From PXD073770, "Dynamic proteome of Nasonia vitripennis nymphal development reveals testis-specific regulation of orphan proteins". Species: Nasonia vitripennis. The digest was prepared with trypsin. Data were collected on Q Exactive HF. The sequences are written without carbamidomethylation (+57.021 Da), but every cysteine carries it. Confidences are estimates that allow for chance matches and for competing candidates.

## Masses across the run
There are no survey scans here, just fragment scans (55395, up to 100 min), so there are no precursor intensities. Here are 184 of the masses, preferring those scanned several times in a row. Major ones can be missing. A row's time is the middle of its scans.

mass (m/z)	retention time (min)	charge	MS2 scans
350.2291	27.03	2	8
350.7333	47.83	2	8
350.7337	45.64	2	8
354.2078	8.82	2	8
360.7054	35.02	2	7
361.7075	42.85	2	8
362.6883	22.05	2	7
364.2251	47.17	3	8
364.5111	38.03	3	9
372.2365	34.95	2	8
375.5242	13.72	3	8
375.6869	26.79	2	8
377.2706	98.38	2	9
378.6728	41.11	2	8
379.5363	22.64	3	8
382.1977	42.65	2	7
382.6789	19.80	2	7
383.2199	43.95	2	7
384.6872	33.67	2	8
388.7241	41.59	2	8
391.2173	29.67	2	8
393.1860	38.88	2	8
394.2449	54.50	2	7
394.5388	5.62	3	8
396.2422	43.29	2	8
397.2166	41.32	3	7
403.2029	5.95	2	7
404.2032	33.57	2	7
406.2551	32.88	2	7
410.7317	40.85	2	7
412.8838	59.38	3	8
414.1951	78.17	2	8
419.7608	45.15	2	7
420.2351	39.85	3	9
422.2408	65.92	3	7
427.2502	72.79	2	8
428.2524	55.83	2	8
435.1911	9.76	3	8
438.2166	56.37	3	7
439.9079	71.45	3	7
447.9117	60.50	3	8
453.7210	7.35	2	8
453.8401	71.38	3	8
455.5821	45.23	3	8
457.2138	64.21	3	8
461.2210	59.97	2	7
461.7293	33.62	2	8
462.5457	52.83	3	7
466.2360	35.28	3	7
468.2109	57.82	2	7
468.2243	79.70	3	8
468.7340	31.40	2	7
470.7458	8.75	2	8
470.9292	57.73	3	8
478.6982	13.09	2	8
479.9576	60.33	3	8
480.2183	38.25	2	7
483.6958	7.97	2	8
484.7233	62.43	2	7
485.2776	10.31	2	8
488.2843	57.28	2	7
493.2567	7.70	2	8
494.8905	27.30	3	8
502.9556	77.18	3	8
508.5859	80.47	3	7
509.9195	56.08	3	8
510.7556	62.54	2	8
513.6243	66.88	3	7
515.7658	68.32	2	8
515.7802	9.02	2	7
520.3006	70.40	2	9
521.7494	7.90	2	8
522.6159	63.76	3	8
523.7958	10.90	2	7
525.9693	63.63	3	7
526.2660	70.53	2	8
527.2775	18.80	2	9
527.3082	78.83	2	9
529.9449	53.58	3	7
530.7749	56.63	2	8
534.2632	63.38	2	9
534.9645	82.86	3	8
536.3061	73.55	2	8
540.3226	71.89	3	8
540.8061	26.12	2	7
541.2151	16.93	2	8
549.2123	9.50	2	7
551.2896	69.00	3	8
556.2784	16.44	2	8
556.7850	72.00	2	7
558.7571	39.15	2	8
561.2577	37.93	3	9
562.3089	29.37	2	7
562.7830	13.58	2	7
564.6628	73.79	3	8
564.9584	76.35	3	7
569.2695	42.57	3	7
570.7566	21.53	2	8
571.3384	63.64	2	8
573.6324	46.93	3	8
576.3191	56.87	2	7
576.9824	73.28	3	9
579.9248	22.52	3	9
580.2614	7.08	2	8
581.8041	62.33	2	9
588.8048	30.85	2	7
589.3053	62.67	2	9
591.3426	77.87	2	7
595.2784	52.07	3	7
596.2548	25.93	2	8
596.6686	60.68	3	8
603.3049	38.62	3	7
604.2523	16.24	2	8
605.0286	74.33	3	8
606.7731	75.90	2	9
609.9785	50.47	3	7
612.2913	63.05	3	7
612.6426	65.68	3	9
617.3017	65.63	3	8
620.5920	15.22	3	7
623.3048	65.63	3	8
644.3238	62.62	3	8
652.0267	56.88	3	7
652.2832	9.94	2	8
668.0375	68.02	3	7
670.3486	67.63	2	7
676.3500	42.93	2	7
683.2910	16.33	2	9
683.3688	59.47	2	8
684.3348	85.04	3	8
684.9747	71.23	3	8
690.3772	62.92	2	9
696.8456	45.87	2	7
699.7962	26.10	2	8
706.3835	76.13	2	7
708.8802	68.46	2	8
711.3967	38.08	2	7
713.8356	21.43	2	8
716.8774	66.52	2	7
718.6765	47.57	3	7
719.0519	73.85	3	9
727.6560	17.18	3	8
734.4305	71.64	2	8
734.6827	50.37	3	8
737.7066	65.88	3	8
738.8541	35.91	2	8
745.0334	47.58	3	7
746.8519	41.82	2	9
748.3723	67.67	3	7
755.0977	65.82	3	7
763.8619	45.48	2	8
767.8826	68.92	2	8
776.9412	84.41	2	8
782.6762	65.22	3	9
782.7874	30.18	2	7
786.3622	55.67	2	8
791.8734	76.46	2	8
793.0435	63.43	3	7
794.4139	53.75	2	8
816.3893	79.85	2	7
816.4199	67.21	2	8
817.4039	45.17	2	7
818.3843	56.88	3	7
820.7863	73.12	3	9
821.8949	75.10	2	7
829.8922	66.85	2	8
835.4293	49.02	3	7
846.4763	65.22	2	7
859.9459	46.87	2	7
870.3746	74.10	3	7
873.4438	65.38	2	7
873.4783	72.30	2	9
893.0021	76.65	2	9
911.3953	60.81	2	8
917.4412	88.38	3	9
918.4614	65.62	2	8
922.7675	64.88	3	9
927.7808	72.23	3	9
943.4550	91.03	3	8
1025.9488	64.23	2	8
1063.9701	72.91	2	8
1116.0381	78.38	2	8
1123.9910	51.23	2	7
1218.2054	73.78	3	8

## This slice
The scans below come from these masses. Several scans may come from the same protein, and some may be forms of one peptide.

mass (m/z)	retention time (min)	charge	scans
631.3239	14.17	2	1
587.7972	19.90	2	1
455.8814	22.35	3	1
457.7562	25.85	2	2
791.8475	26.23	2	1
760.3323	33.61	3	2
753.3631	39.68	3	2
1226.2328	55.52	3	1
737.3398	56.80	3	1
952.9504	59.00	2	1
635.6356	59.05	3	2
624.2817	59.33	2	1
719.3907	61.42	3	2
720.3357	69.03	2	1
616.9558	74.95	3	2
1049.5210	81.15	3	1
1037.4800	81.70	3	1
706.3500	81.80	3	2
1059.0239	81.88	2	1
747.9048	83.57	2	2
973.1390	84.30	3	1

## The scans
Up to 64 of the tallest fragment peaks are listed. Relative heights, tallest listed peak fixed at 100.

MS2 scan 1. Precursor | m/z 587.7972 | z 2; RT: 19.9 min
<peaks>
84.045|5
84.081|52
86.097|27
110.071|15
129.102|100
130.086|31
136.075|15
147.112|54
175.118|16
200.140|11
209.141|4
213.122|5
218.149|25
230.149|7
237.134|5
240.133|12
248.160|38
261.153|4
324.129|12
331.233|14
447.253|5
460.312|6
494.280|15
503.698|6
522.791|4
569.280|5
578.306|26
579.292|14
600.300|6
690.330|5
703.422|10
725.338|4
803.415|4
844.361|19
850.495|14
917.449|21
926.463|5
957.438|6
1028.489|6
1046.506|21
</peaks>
Proposed peptides:
1. KENIDEDIAK	highly likely, 90%
Fragment assignments: 129.102 (y1-H2O+) | 147.112 (y1+) | 84.081 (immonium K-NH3) | 130.086 (y1-NH3+) | 86.097 (immonium L/I) | 218.149 (y2+) | 917.449 (y8+) | 1046.506 (y9+) | 844.361 (b7+) | 331.233 (y3+) | 579.292 (precursor-NH3++) | 240.133 (b2-H2O+) | 200.140 (y2-H2O+) | 230.149 (a2+) | 600.300 (b5+) | 1028.489 (b9+) | 957.438 (b8+) | 690.330 (y6+) | 84.045 (immonium E-H2O) | 803.415 (y7+)

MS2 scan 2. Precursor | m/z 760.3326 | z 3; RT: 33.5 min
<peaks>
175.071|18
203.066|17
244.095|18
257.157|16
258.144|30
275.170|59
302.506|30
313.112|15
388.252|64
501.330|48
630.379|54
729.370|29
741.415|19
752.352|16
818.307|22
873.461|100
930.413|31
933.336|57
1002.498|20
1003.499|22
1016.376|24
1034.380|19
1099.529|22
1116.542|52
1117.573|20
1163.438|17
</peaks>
Proposed peptides:
1. DSQDKEDDTENENEELLQK	almost certain, 99%
Fragment assignments: 873.461 (y7+) | 388.252 (y3+) | 275.170 (y2+) | 933.336 (b8+) | 630.379 (y5+) | 1116.542 (y9+) | 501.330 (y4+) | 258.144 (y2-NH3+) | 1016.376 (b9-H2O+) | 1099.529 (y9-NH3+) | 818.307 (b7+) | 1003.499 (y8+ 13C) | 1002.498 (y8+) | 741.415 (y6-H2O+) | 1034.380 (b9+) | 175.071 (a2+) | 1163.438 (b10+) | 203.066 (b2+) | 257.157 (y2-H2O+) | 313.112 (b3-H2O+)

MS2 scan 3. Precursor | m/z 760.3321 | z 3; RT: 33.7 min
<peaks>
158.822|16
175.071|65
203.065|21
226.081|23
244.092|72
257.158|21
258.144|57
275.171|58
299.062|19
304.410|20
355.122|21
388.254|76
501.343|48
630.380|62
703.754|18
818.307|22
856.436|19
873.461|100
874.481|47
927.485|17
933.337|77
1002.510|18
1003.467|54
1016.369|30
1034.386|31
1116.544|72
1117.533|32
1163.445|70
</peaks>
The same precursor as scan 2 and at about the same time. Recurring here: scan 2's b9+, b10+, y2+, y3+, y5+, y7+, y8+ and y9+.
Proposed peptides:
1. DSQDKEDDTENENEELLQK	almost certain, 99%
Fragment assignments: 873.461 (y7+) | 933.337 (b8+) | 388.254 (y3+) | 244.092 (internal-QD) | 1116.544 (y9+) | 1163.445 (b10+) | 175.071 (a2+) | 630.380 (y5+) | 275.171 (y2+) | 258.144 (y2-NH3+) | 501.343 (y4+) | 1034.386 (b9+) | 1016.369 (b9-H2O+) | 818.307 (b7+) | 257.158 (y2-H2O+) | 203.065 (b2+) | 856.436 (y7-NH3+) | 703.754 (b12++) | 1002.510 (y8+)

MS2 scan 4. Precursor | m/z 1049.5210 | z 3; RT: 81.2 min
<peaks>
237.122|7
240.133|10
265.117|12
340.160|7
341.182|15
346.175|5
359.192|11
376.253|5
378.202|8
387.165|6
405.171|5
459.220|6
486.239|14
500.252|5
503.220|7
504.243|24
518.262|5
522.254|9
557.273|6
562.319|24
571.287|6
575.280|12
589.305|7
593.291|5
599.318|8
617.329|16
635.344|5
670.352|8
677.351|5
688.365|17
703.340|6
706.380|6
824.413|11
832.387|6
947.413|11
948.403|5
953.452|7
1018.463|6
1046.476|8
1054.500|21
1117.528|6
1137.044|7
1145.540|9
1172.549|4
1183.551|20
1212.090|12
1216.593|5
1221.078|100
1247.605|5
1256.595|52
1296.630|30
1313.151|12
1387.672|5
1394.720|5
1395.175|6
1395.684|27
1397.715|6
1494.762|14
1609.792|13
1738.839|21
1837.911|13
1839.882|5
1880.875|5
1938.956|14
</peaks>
Proposed peptides:
1. GTVTYIAPAGNYTVEDVVLETEFDGEKTK	almost certain, 99%
Fragment assignments: 1221.078 (y22++) | 1256.595 (y23++) | 1296.630 (y11+) | 1395.684 (y12+) | 504.243 (b5-H2O+) | 562.319 (y5+) | 1738.839 (y15+) | 1054.500 (y9+) | 1183.551 (y10+) | 688.365 (b7-H2O+) | 617.329 (b6-H2O+) | 341.182 (b4-H2O+) | 1938.956 (y17+) | 1494.762 (y13+) | 1837.911 (y16+) | 1609.792 (y14+) | 1313.151 (y24++) | 265.117 (internal-TY) | 1212.090 (y22-H2O++) | 359.192 (b4+) | 824.413 (y7+) | 240.133 (b3-H2O+) | 522.254 (b5+) | 378.202 (internal-TYI) | 953.452 (y8+) | 340.160 (internal-PAGN) | 1137.044 (y20++) | 237.122 (internal-TY-CO) | 706.380 (b7+) | 1247.605 (y23-H2O++) | 376.253 (y3+) | 635.344 (b6+) | 677.351 (y6+) | 1172.549 (y21++)

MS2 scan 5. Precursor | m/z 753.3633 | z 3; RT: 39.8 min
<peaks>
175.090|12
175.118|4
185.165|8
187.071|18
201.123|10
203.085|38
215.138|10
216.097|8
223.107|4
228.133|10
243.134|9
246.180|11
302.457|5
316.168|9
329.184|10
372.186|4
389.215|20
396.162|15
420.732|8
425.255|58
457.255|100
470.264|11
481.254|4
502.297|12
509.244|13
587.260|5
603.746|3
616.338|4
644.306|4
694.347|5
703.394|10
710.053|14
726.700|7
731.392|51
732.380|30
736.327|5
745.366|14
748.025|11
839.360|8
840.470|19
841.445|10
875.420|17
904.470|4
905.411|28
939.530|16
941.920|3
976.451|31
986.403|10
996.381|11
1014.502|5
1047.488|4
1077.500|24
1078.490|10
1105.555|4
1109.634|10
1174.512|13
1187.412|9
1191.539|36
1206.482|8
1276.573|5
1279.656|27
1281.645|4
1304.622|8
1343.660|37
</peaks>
Proposed peptides:
1. NGSHITGGDM(ox)YGIVHENTLVK	highly likely, 90%
Fragment assignments: 840.470 (y7+) | 875.420 (y16++) | 939.530 (y8+) | 396.162 (b4+) | 509.244 (b5+) | 470.264 (y8++) | 246.180 (y2+) | 1109.634 (y10+) | 703.394 (y6+) | 986.403 (b10+) | 839.360 (b9+) | 420.732 (y7++) | 1206.482 (b12+) | 481.254 (a5+) | 1047.488 (b20-H2O++) | 941.920 (b18-NH3++) | 603.746 (b12++)

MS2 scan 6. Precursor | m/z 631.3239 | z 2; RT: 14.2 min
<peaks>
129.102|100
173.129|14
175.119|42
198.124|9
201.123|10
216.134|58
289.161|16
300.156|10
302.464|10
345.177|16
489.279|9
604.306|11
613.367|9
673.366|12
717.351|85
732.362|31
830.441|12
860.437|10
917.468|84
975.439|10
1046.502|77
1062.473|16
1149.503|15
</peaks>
Proposed peptides:
1. SKESISTAEGPR	highly likely, 90%
Fragment assignments: 717.351 (y7+) | 917.468 (y9+) | 1046.502 (y10+) | 216.134 (b2+) | 175.119 (y1+) | 345.177 (b3+) | 830.441 (y8+) | 198.124 (b2-H2O+)
Probably mixed in: ISSDQQDTVNR (2+), giving 201.123 (b2+) | 289.161 (y2+) | 489.279 (y4+) | 604.306 (y5+) | 732.362 (y6+) | 1062.473 (y9+)

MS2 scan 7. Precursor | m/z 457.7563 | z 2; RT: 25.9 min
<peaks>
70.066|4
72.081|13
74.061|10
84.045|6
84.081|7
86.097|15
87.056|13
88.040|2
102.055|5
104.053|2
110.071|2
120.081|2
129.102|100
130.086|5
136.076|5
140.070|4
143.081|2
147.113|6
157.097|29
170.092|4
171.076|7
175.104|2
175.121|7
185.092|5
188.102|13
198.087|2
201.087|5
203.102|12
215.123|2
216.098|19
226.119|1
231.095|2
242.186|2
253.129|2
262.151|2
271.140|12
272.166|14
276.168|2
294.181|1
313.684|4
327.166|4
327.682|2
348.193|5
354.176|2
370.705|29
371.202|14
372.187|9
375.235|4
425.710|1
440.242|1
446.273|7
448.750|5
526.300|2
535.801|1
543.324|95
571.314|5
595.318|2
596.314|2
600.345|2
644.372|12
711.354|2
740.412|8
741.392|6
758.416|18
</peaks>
Proposed peptides:
1. GVNTPALSR	almost certain, 99%
Fragment assignments: 129.102 (a2+) | 543.324 (y5+) | 157.097 (b2+) | 370.705 (y7-H2O++) | 216.098 (internal-NT) | 758.416 (y7+) | 86.097 (immonium L/I) | 272.166 (y5++) | 371.202 (y7-NH3++) | 72.081 (immonium V) | 188.102 (internal-NT-CO) | 87.056 (immonium N) | 644.372 (y6+) | 271.140 (b3+) | 74.061 (immonium T) | 372.187 (b4+) | 740.412 (y7-H2O+) | 175.121 (y1+) | 446.273 (y4+) | 741.392 (y7-NH3+) | 448.750 (precursor-H2O++) | 70.066 (immonium P) | 313.684 (y6-H2O++) | 375.235 (y3+) | 262.151 (y2+) | 526.300 (y5-NH3+) | 354.176 (b4-H2O+) | 253.129 (b3-H2O+) | 198.087 (internal-NT-H2O)

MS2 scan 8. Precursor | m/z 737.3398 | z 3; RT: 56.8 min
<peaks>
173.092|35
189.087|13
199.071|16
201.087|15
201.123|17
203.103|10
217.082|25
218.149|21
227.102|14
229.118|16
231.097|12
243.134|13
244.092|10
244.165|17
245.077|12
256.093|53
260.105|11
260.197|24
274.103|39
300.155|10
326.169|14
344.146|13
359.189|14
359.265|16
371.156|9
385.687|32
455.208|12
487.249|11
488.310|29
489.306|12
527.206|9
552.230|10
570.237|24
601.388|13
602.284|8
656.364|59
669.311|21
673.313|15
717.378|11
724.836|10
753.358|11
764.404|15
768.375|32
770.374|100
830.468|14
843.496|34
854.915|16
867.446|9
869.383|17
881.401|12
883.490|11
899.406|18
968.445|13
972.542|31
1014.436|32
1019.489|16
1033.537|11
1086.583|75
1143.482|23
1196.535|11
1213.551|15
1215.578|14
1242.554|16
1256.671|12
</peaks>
Proposed peptides:
1. AEPEVEDVVVEDEPADNEPK	almost certain, 99%
Fragment assignments: 770.374 (y7+) | 173.092 (a2+) | 1014.436 (y9+) | 385.687 (y7++) | 570.237 (internal-PEVED) | 1143.482 (y10+) | 669.311 (internal-PEVEDV) | 899.406 (y8+) | 869.383 (b8+) | 244.165 (y2+) | 1242.554 (y11+) | 673.313 (y6+) | 201.087 (b2+) | 326.169 (internal-PEV) | 968.445 (b9+) | 344.146 (internal-VED) | 881.401 (y8-H2O+) | 487.249 (y4+) | 527.206 (internal-PADNE) | 602.284 (y5+)

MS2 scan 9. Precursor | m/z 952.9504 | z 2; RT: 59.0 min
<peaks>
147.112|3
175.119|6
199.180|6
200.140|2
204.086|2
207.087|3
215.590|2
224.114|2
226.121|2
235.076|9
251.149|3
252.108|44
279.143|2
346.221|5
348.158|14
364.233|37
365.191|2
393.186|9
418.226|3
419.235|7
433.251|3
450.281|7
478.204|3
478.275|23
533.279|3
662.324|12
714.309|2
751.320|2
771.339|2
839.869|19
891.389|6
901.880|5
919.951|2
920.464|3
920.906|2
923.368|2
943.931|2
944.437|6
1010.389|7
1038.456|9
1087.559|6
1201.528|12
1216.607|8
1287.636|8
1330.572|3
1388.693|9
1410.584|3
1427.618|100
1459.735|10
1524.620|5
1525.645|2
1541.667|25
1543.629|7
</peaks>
Proposed peptides:
1. LIHNPEYFNDENPFR	almost certain, 99%
Fragment assignments: 1427.618 (y11+) | 252.108 (internal-HN) | 364.233 (b3+) | 1541.667 (y12+) | 478.275 (b4+) | 839.869 (y13++) | 1201.528 (y9+) | 662.324 (y5+) | 1038.456 (y8+) | 419.235 (y3+) | 450.281 (a4+) | 944.437 (precursor-NH3++) | 199.180 (a2+) | 891.389 (y7+) | 175.119 (y1+) | 346.221 (b3-H2O+) | 1524.620 (y12-NH3+) | 1410.584 (y11-NH3+) | 1330.572 (y10+) | 251.149 (internal-IH) | 478.204 (internal-HNPE) | 533.279 (y4+) | 365.191 (internal-IHN) | 714.309 (y11++) | 771.339 (y12++) | 943.931 (precursor-H2O++) | 224.114 (internal-HN-CO)

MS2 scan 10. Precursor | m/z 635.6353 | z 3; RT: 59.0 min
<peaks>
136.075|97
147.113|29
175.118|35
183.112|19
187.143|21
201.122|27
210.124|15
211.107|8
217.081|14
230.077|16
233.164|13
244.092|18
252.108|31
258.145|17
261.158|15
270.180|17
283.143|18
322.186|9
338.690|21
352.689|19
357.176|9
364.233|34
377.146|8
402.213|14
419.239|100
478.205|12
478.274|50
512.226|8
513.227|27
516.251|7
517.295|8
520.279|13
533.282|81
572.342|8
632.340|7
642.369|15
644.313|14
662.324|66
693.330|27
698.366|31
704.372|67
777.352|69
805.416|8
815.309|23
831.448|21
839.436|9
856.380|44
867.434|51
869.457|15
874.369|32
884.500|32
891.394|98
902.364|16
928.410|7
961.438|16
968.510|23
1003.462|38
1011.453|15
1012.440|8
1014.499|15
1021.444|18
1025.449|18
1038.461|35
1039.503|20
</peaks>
Same neutral mass as scan 9, in a different charge state and at about the same time. The peaks in common include that scan's b3+, b4+, y1+, y3+, y4+, y5+, y7+ and y8+.
Proposed peptides:
1. LIHNPEYFNDENPFR	almost certain, 99%
Fragment assignments: 419.239 (y3+) | 891.394 (y7+) | 136.075 (immonium Y) | 533.282 (y4+) | 777.352 (y6+) | 704.372 (b6+) | 662.324 (y5+) | 867.434 (b7+) | 478.274 (b4+) | 1038.461 (y8+) | 175.118 (y1+) | 364.233 (b3+) | 874.369 (y7-NH3+) | 252.108 (internal-HN) | 352.689 (b6++) | 1021.444 (y8-NH3+) | 244.092 (internal-EN) | 230.077 (internal-ND) | 1014.499 (b8+) | 210.124 (y3++) | 402.213 (y3-NH3+) | 644.313 (y5-H2O+) | 478.205 (internal-HNPE) | 839.436 (a7+) | 322.186 (y2+) | 377.146 (internal-FND) | 516.251 (y4-NH3+)

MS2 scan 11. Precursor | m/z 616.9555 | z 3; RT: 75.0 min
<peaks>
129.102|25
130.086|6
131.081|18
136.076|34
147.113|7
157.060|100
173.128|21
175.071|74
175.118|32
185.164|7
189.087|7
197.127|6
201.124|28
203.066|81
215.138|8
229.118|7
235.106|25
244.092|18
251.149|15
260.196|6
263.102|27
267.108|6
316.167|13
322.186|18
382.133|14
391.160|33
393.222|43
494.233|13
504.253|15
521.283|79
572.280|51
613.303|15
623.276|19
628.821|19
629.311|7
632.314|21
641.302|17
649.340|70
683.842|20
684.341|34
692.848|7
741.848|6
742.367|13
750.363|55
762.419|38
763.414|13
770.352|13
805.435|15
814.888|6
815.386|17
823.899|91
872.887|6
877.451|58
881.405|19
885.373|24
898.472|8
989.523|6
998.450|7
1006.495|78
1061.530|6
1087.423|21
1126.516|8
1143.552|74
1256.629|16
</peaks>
Proposed peptides:
1. SDFDQLHEDIQQAFR	almost certain, 99%
Fragment assignments: 823.899 (y13++) | 203.066 (b2+) | 521.283 (y4+) | 1006.495 (y8+) | 1143.552 (y9+) | 175.071 (a2+) | 649.340 (y5+) | 877.451 (y7+) | 750.363 (y12++) | 572.280 (y9++) | 393.222 (y3+) | 762.419 (y6+) | 684.341 (y11-NH3++) | 391.160 (internal-FDQ) | 175.118 (y1+) | 201.124 (internal-DI-CO) | 263.102 (internal-DF) | 235.106 (internal-DF-CO) | 632.314 (y5-NH3+) | 1087.423 (b9+) | 683.842 (y11-H2O++) | 881.405 (y14++) | 628.821 (y10++) | 244.092 (internal-DQ) | 322.186 (y2+) | 815.386 (y13-NH3++) | 1256.629 (y10+) | 504.253 (y4-NH3+) | 251.149 (internal-LH) | 382.133 (internal-HED) | 494.233 (internal-DQLH) | 1126.516 (y9-NH3+) | 229.118 (internal-DI) | 692.848 (y11++) | 267.108 (internal-HE) | 741.848 (y12-NH3++) | 814.888 (y13-H2O++)

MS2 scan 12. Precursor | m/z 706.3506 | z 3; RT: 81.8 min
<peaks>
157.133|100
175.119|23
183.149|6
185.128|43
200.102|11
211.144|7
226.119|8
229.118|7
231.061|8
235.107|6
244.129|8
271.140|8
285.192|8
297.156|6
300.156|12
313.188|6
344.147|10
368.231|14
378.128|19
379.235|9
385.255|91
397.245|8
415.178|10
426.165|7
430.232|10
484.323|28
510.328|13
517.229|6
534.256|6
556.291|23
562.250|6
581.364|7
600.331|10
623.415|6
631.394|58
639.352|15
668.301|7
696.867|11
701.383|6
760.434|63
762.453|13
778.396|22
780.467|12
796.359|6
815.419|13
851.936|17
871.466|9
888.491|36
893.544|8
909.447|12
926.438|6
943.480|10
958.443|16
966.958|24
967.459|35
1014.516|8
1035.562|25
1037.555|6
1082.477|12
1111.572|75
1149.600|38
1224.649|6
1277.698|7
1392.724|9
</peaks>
Proposed peptides:
1. ALDDFYDKNFQEFVPLR	almost certain, 99%
Fragment assignments: 157.133 (a2+) | 385.255 (y3+) | 760.434 (y6+) | 631.394 (y5+) | 185.128 (b2+) | 1149.600 (y9+) | 888.491 (y7+) | 967.459 (y15++ 13C) | 484.323 (y4+) | 1035.562 (y8+) | 966.958 (y15++) | 175.119 (y1+) | 778.396 (y12++) | 378.128 (internal-DDF) | 851.936 (y13++) | 958.443 (y15-NH3++) | 639.352 (y10++) | 368.231 (y3-NH3+) | 300.156 (b3+) | 1082.477 (b9+) | 909.447 (y14++) | 696.867 (y11++) | 415.178 (b4+) | 344.147 (internal-LDD) | 871.466 (y7-NH3+) | 1392.724 (y11+) | 244.129 (internal-DK) | 231.061 (internal-DD) | 211.144 (internal-PL) | 229.118 (internal-LD) | 1277.698 (y10+) | 426.165 (internal-DFY) | 562.250 (b5+) | 183.149 (internal-PL-CO) | 534.256 (a5+)

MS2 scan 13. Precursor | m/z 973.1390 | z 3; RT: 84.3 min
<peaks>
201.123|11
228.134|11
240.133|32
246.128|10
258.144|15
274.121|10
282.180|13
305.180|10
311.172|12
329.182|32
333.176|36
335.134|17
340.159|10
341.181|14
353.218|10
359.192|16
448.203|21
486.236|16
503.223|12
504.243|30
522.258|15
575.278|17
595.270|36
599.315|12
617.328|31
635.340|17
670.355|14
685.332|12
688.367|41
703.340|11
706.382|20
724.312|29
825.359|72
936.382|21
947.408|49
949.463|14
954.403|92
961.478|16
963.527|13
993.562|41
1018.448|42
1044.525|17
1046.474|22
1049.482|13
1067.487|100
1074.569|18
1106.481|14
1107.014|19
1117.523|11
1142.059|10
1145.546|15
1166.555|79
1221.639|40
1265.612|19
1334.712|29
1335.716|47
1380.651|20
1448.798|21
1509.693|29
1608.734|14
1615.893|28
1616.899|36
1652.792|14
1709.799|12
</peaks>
Against scan 4, the neutral mass is about 229.15 Da lighter. Shared peaks include that scan's b4+, b5+, b6+ and b7+. Moved by the same mass: scan 4's y5+ to 333.176 (y3+ here), y6+ to 448.203 (y4+ here), y7+ to 595.270 (y5+ here), y8+ to 724.312 (y6+ here), y9+ to 825.359 (y7+ here).
Proposed peptides:
1. GTVTYIAPAGNYTVEDVVLETEFDGEK	almost certain, 99%
Fragment assignments: 1067.487 (y9+) | 954.403 (y8+) | 1166.555 (y10+) | 825.359 (y7+) | 688.367 (b7-H2O+) | 595.270 (y5+) | 333.176 (y3+) | 240.133 (b3-H2O+) | 617.328 (b6-H2O+) | 504.243 (b5-H2O+) | 1509.693 (y13+) | 724.312 (y6+) | 448.203 (y4+) | 936.382 (y8-H2O+) | 1380.651 (y12+) | 706.382 (b7+) | 1265.612 (y11+) | 335.134 (internal-GNY) | 635.340 (b6+) | 359.192 (b4+) | 522.258 (b5+) | 258.144 (b3+) | 1652.792 (b16+) | 341.181 (b4-H2O+) | 282.180 (internal-IAP) | 1049.482 (y9-H2O+) | 1709.799 (y15+) | 503.223 (internal-PAGNY) | 201.123 (internal-TV) | 353.218 (internal-IAPA) | 340.159 (internal-PAGN)

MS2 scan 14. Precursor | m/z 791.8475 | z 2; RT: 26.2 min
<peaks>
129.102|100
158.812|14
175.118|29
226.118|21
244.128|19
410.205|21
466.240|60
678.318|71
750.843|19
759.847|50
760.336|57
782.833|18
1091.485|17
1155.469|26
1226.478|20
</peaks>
Proposed peptides: unassigned

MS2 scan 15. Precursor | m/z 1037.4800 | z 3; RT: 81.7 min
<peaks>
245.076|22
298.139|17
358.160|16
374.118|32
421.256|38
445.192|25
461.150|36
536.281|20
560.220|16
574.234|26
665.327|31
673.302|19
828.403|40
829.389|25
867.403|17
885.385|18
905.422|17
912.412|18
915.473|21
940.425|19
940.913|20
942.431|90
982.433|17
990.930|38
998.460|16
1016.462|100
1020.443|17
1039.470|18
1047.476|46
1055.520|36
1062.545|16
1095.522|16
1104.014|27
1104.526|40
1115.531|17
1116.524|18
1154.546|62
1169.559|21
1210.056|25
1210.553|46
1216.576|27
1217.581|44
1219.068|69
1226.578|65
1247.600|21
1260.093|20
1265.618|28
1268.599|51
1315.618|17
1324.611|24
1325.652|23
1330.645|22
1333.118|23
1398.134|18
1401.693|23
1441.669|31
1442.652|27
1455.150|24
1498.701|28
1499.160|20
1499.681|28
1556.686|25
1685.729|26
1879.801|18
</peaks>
Proposed peptides:
1. LSDEEVETLLTGHEDSQGNINYEDFVR selected as M+1	almost certain, 99%
Fragment assignments: 1016.462 (b9+) | 942.431 (y7+) | 1219.068 (y21++) | 1226.578 (y10+) | 1154.546 (y20++) | 1268.599 (y22++) | 1210.553 (y21-NH3++) | 1047.476 (y18++) | 990.930 (y17++) | 421.256 (y3+) | 1055.520 (y8+) | 461.150 (internal-SDEE) | 374.118 (internal-DEE) | 1441.669 (y12+) | 665.327 (y5+) | 1104.014 (y19++) | 574.234 (b5+) | 1685.729 (y14+) | 445.192 (b4+) | 1556.686 (y13+) | 1210.056 (y21-H2O++) | 1455.150 (y25++) | 1324.611 (y23-NH3++) | 1333.118 (y23++) | 245.076 (internal-DE) | 1169.559 (y9+) | 536.281 (y4+) | 1260.093 (y22-NH3++) | 673.302 (b6+) | 940.425 (y16++) | 1879.801 (y16+) | 885.385 (b8-H2O+) | 298.139 (b3-H2O+) | 982.433 (y17-NH3++) | 998.460 (b9-H2O+) | 358.160 (internal-EEV) | 1095.522 (y19-NH3++)

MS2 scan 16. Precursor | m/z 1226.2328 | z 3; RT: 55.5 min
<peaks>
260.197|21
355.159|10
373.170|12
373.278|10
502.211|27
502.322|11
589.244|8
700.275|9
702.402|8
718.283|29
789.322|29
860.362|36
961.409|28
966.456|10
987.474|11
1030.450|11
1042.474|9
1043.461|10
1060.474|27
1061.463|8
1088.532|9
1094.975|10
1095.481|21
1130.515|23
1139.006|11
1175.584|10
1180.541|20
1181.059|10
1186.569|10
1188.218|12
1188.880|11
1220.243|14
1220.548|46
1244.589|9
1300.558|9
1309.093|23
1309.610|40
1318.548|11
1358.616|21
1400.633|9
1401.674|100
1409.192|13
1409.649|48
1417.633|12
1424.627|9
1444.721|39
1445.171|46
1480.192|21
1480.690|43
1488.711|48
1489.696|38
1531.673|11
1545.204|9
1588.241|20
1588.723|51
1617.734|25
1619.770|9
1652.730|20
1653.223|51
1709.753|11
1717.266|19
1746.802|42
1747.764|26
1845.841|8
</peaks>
Proposed peptides:
1. DKEESEAATVEEVNGDKVEESPESEEQAEEIIK	almost certain, 99%
Fragment assignments: 1401.674 (y12+) | 1588.723 (b15+) | 1653.223 (b30++ 13C) | 1488.711 (y13+) | 1220.548 (precursor-NH3+++) | 1480.690 (y27++ 13C) | 1746.802 (y15+) | 860.362 (b8+) | 718.283 (b6+) | 789.322 (b7+) | 961.409 (b9+) | 502.211 (b4+) | 1060.474 (b10+) | 1617.734 (y14+) | 1130.515 (y20++) | 1309.093 (y23++) | 1480.192 (y27++) | 1358.616 (y24++) | 1095.481 (b20++ 13C) | 260.197 (y2+) | 1652.730 (b30++) | 1588.241 (y29++) | 1717.266 (y31++) | 1220.243 (precursor-H2O+++) | 373.170 (b3+) | 1417.633 (b13+) | 1531.673 (b14+) | 987.474 (y17++) | 1030.450 (b19++) | 1318.548 (b12+) | 502.322 (y4+) | 1043.461 (b10-NH3+) | 1094.975 (b20++) | 373.278 (y3+) | 355.159 (b3-H2O+) | 1175.584 (y10+) | 700.275 (b6-H2O+) | 1244.589 (y22++) | 1400.633 (b13-NH3+) | 1042.474 (b10-H2O+) | 1088.532 (y9+) | 1300.558 (b12-H2O+) | 1845.841 (y16+) | 589.244 (b5+) | 702.402 (y6+)

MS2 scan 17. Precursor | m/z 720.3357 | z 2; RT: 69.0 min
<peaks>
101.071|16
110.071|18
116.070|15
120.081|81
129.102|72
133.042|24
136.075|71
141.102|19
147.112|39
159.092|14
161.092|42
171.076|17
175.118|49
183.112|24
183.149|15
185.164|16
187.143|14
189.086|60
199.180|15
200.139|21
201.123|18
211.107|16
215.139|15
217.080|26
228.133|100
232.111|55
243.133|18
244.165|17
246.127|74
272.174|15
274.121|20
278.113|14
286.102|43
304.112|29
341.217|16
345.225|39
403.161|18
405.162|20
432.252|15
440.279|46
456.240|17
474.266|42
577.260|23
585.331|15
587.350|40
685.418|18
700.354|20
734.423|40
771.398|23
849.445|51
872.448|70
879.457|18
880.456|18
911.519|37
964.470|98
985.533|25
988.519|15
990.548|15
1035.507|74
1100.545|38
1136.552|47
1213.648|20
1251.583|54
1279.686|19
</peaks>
Proposed peptides:
1. TSDTADDFIEGLR	almost certain, 99%
Fragment assignments: 964.470 (y8+) | 120.081 (immonium F) | 1035.507 (y9+) | 189.086 (b2+) | 1251.583 (y11+) | 849.445 (y7+) | 175.118 (y1+) | 1136.552 (y10+) | 286.102 (b3-H2O+) | 474.266 (y4+) | 161.092 (a2+) | 587.350 (y5+) | 734.423 (y6+) | 345.225 (y3+) | 304.112 (b3+) | 405.162 (b4+) | 171.076 (b2-H2O+)

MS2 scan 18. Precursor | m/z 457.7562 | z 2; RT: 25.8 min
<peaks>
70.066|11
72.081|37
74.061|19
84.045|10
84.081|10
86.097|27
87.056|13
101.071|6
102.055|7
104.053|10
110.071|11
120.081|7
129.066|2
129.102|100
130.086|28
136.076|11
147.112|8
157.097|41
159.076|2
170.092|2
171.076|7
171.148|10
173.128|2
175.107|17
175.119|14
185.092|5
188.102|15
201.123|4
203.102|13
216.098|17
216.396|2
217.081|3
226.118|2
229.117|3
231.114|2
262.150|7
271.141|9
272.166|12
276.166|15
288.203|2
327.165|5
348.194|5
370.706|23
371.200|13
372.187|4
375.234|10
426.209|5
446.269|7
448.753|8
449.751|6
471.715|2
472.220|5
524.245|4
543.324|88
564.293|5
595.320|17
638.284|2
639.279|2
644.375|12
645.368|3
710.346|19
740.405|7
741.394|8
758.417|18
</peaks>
The same precursor as scan 7 and at about the same time. The peaks in common include scan 7's y1+, y2+, y3+, y4+, y5+, y5++, y6+ and y7+.
Proposed peptides:
1. GVNTPALSR	almost certain, 99%
Fragment assignments: 129.102 (a2+) | 543.324 (y5+) | 157.097 (b2+) | 72.081 (immonium V) | 86.097 (immonium L/I) | 370.706 (y7-H2O++) | 74.061 (immonium T) | 758.417 (y7+) | 216.098 (internal-NT) | 188.102 (internal-NT-CO) | 175.119 (y1+) | 371.200 (y7-NH3++) | 87.056 (immonium N) | 272.166 (y5++) | 644.375 (y6+) | 70.066 (immonium P) | 375.234 (y3+) | 271.141 (b3+) | 448.753 (precursor-H2O++) | 741.394 (y7-NH3+) | 740.405 (b8+) | 446.269 (y4+) | 262.150 (y2+) | 372.187 (b4+) | 201.123 (internal-LS) | 173.128 (internal-LS-CO)

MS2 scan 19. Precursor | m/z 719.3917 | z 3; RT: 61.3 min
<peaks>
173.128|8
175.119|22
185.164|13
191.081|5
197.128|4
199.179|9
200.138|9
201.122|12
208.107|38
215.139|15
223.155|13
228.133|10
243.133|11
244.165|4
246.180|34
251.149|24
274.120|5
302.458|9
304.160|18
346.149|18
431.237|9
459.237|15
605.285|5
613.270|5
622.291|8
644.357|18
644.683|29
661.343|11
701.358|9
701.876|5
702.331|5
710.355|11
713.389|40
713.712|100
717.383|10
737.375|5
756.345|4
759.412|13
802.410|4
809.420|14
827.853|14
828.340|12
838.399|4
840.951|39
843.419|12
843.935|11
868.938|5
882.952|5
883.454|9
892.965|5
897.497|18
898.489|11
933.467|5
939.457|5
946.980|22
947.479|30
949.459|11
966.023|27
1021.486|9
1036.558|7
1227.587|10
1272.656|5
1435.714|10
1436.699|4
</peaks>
Proposed peptides:
1. QPHLYTLVVRPDNTFEVK	highly likely, 90%
Fragment assignments: 713.712 (precursor-NH3+++) | 713.389 (precursor-H2O+++) | 840.951 (y14++) | 208.107 (b2-H2O+) | 246.180 (y2+) | 947.479 (b16-NH3++) | 966.023 (y16++) | 251.149 (internal-HL) | 946.980 (b16-H2O++) | 644.357 (b11-NH3++) | 346.149 (b3-NH3+) | 897.497 (y15++) | 215.139 (internal-TL) | 459.237 (b4-NH3+) | 809.420 (b14-NH3++) | 759.412 (y13++) | 223.155 (internal-HL-CO) | 949.459 (y8+) | 883.454 (b15-NH3++ 13C) | 622.291 (b5-NH3+) | 701.876 (b12-NH3++) | 882.952 (b15-NH3++) | 737.375 (y6+) | 197.128 (internal-TL-H2O)

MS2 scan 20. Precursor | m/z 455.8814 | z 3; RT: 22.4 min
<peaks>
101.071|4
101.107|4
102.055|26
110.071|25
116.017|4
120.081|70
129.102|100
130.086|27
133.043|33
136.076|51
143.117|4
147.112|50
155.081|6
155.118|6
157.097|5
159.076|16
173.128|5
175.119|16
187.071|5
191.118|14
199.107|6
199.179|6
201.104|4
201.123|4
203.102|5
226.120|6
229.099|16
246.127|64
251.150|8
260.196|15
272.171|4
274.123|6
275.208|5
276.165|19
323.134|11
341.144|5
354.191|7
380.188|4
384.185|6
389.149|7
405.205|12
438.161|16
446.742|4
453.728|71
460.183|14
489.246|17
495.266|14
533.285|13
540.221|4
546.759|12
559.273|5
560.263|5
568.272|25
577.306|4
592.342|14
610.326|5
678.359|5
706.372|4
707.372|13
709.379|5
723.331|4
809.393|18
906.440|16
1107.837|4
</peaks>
Proposed peptides:
1. CLDAPGCGPYKK	almost certain, 99%
Fragment assignments: 129.102 (y1-H2O+) | 453.728 (y8++) | 246.127 (a2+) | 136.076 (immonium Y) | 147.112 (y1+) | 133.043 (a1+) | 130.086 (y1-NH3+) | 809.393 (y7+) | 489.246 (y9++) | 906.440 (y8+) | 159.076 (internal-DA-CO) | 592.342 (y5+) | 460.183 (b4+) | 405.205 (y7++) | 546.759 (y10++) | 389.149 (b3+) | 274.123 (b2+) | 226.120 (internal-APG) | 155.081 (internal-PG) | 341.144 (internal-DAPG) | 275.208 (y2+) | 187.071 (internal-DA) | 101.107 (immonium K)

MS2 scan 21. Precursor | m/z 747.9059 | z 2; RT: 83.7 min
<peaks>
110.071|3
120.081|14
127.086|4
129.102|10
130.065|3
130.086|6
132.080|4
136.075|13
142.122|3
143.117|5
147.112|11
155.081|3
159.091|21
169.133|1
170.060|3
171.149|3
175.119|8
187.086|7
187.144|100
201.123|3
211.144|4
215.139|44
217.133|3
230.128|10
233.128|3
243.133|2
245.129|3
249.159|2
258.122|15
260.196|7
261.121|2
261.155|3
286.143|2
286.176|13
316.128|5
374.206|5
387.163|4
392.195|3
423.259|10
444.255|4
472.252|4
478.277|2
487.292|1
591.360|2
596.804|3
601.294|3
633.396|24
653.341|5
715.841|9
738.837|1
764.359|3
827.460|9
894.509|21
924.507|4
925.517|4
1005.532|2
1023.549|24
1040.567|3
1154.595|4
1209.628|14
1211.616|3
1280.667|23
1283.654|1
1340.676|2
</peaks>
Proposed peptides:
1. TIAWEFNPLYIK	almost certain, 99%
Fragment assignments: 187.144 (a2+) | 215.139 (b2+) | 633.396 (y5+) | 1023.549 (y8+) | 1280.667 (y10+) | 159.091 (immonium W) | 894.509 (y7+) | 258.122 (internal-AW) | 1209.628 (y9+) | 120.081 (immonium F) | 286.176 (b3+) | 136.075 (immonium Y) | 147.112 (y1+) | 129.102 (y1-H2O+) | 230.128 (internal-AW-CO) | 423.259 (y3+) | 260.196 (y2+) | 130.086 (y1-NH3+) | 374.206 (internal-PLY) | 316.128 (internal-WE) | 387.163 (internal-AWE) | 472.252 (b4+) | 211.144 (internal-PL) | 601.294 (b5+) | 596.804 (y9-NH3++) | 1005.532 (y8-H2O+) | 487.292 (internal-PLYI)

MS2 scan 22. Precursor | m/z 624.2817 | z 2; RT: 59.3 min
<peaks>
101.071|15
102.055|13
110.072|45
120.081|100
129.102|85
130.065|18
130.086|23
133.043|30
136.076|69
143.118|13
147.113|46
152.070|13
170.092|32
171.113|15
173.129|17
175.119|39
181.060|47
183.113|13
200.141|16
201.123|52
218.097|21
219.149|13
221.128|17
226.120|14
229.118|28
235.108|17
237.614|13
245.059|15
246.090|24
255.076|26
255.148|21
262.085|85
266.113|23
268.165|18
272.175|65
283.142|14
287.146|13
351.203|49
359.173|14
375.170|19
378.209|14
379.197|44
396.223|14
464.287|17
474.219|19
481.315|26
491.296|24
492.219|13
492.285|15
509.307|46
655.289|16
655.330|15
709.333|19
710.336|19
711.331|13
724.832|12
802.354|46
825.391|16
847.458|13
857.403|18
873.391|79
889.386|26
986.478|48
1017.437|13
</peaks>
Proposed peptides:
1. NM(ox)IAFYDMAR	almost certain, 99%
Fragment assignments: 120.081 (immonium F) | 262.085 (b2+) | 873.391 (y7+) | 136.076 (immonium Y) | 986.478 (y8+) | 802.354 (y6+) | 175.119 (y1+) | 375.170 (b3+) | 655.289 (y5+) | 245.059 (b2-NH3+) | 492.219 (y4+)

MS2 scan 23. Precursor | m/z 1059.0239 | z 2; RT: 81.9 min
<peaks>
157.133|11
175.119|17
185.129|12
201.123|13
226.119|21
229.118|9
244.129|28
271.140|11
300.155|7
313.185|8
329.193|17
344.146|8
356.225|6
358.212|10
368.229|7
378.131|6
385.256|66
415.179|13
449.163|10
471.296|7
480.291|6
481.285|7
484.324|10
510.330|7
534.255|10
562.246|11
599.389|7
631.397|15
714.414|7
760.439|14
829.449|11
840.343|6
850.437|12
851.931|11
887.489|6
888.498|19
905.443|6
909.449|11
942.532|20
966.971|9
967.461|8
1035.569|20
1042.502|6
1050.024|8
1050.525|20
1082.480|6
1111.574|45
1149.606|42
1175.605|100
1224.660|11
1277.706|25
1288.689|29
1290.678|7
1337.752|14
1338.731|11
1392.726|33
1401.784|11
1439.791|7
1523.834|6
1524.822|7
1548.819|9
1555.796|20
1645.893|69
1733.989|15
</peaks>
Same neutral mass as scan 12, in a different charge state and at about the same time. The peaks in common include that scan's y7+, y8+, y9+, y10+, y11+, y13++, y14++ and y15++.
Proposed peptides:
1. ALDDFYDKNFQEFVPLR	almost certain, 99%
Fragment assignments: 385.256 (y3+) | 1149.606 (y9+) | 1392.726 (y11+) | 244.129 (internal-DK) | 1277.706 (y10+) | 1555.796 (y12+) | 1050.525 (precursor-NH3++) | 1035.569 (y8+) | 888.498 (y7+) | 175.119 (y1+) | 631.397 (y5+) | 760.439 (y6+) | 415.179 (b4+) | 201.123 (internal-LD-CO) | 185.129 (b2+) | 851.931 (y13++) | 157.133 (a2+) | 562.246 (b5+) | 909.449 (y14++) | 484.324 (y4+) | 534.255 (a5+) | 966.971 (y15++) | 229.118 (internal-LD) | 1050.024 (precursor-H2O++) | 344.146 (internal-LDD) | 368.229 (y3-NH3+) | 300.155 (b3+) | 378.131 (internal-DDF) | 1082.480 (b9+) | 840.343 (b7+)

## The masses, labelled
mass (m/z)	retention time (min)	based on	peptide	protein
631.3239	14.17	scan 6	SKESISTAEGPR	Calnexin (A0A7M7QIR3)
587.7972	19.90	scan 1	KENIDEDIAK	Calnexin (A0A7M7QIR3)
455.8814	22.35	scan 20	CLDAPGCGPYKK	Calnexin (A0A7M7QIR3)
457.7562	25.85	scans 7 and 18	GVNTPALSR	H(+)-transporting two-sector ATPase (A0A7M7GEF0)
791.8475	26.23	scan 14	unlabelled	-
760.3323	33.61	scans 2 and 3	DSQDKEDDTENENEELLQK	Calnexin (A0A7M7QIR3)
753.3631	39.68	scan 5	NGSHITGGDM(ox)YGIVHENTLVK	H(+)-transporting two-sector ATPase (A0A7M7GEF0)
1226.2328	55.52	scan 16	DKEESEAATVEEVNGDKVEESPESEEQAEEIIK	Calnexin (A0A7M7QIR3)
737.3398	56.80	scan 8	AEPEVEDVVVEDEPADNEPK	Calnexin (A0A7M7QIR3)
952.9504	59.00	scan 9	LIHNPEYFNDENPFR	Calnexin (A0A7M7QIR3)
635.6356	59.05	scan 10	LIHNPEYFNDENPFR	Calnexin (A0A7M7QIR3)
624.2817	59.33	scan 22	NM(ox)IAFYDMAR	H(+)-transporting two-sector ATPase (A0A7M7GEF0)
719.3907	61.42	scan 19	QPHLYTLVVRPDNTFEVK	Calnexin (A0A7M7QIR3)
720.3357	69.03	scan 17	TSDTADDFIEGLR	EF-hand domain-containing protein (A0A7M7IVH3)
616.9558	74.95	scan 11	SDFDQLHEDIQQAFR	H(+)-transporting two-sector ATPase (A0A7M7GEF0)
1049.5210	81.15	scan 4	GTVTYIAPAGNYTVEDVVLETEFDGEKTK	H(+)-transporting two-sector ATPase (A0A7M7GEF0)
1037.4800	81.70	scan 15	LSDEEVETLLTGHEDSQGNINYEDFVR selected as M+1	EF-hand domain-containing protein (A0A7M7IVH3)
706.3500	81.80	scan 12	ALDDFYDKNFQEFVPLR	H(+)-transporting two-sector ATPase (A0A7M7GEF0)
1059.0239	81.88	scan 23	ALDDFYDKNFQEFVPLR	H(+)-transporting two-sector ATPase (A0A7M7GEF0)
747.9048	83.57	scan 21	TIAWEFNPLYIK	H(+)-transporting two-sector ATPase (A0A7M7GEF0)
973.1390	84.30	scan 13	GTVTYIAPAGNYTVEDVVLETEFDGEK	H(+)-transporting two-sector ATPase (A0A7M7GEF0)

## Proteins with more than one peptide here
- Scans 1, 2, 3, 6, 8, 9, 10, 16, 19 and 20: 8 peptides of Calnexin (100124226, A0A7M7QIR3). These scans cover residues 26-45, 81-90, 226-243, 352-363, 393-407 and 501-564 of its 571 residues.
- Scans 4, 5, 7, 11, 12, 13, 18, 21, 22 and 23: 8 peptides of H(+)-transporting two-sector ATPase (100121100, A0A7M7GEF0). These scans cover residues 118-159, 170-198, 456-472, 539-548 and 595-609 of its 613 residues.
- Scans 15 and 17: 2 peptides of EF-hand domain-containing protein (100113589, A0A7M7IVH3). These scans cover residues 86-98 and 124-150 of its 155 residues.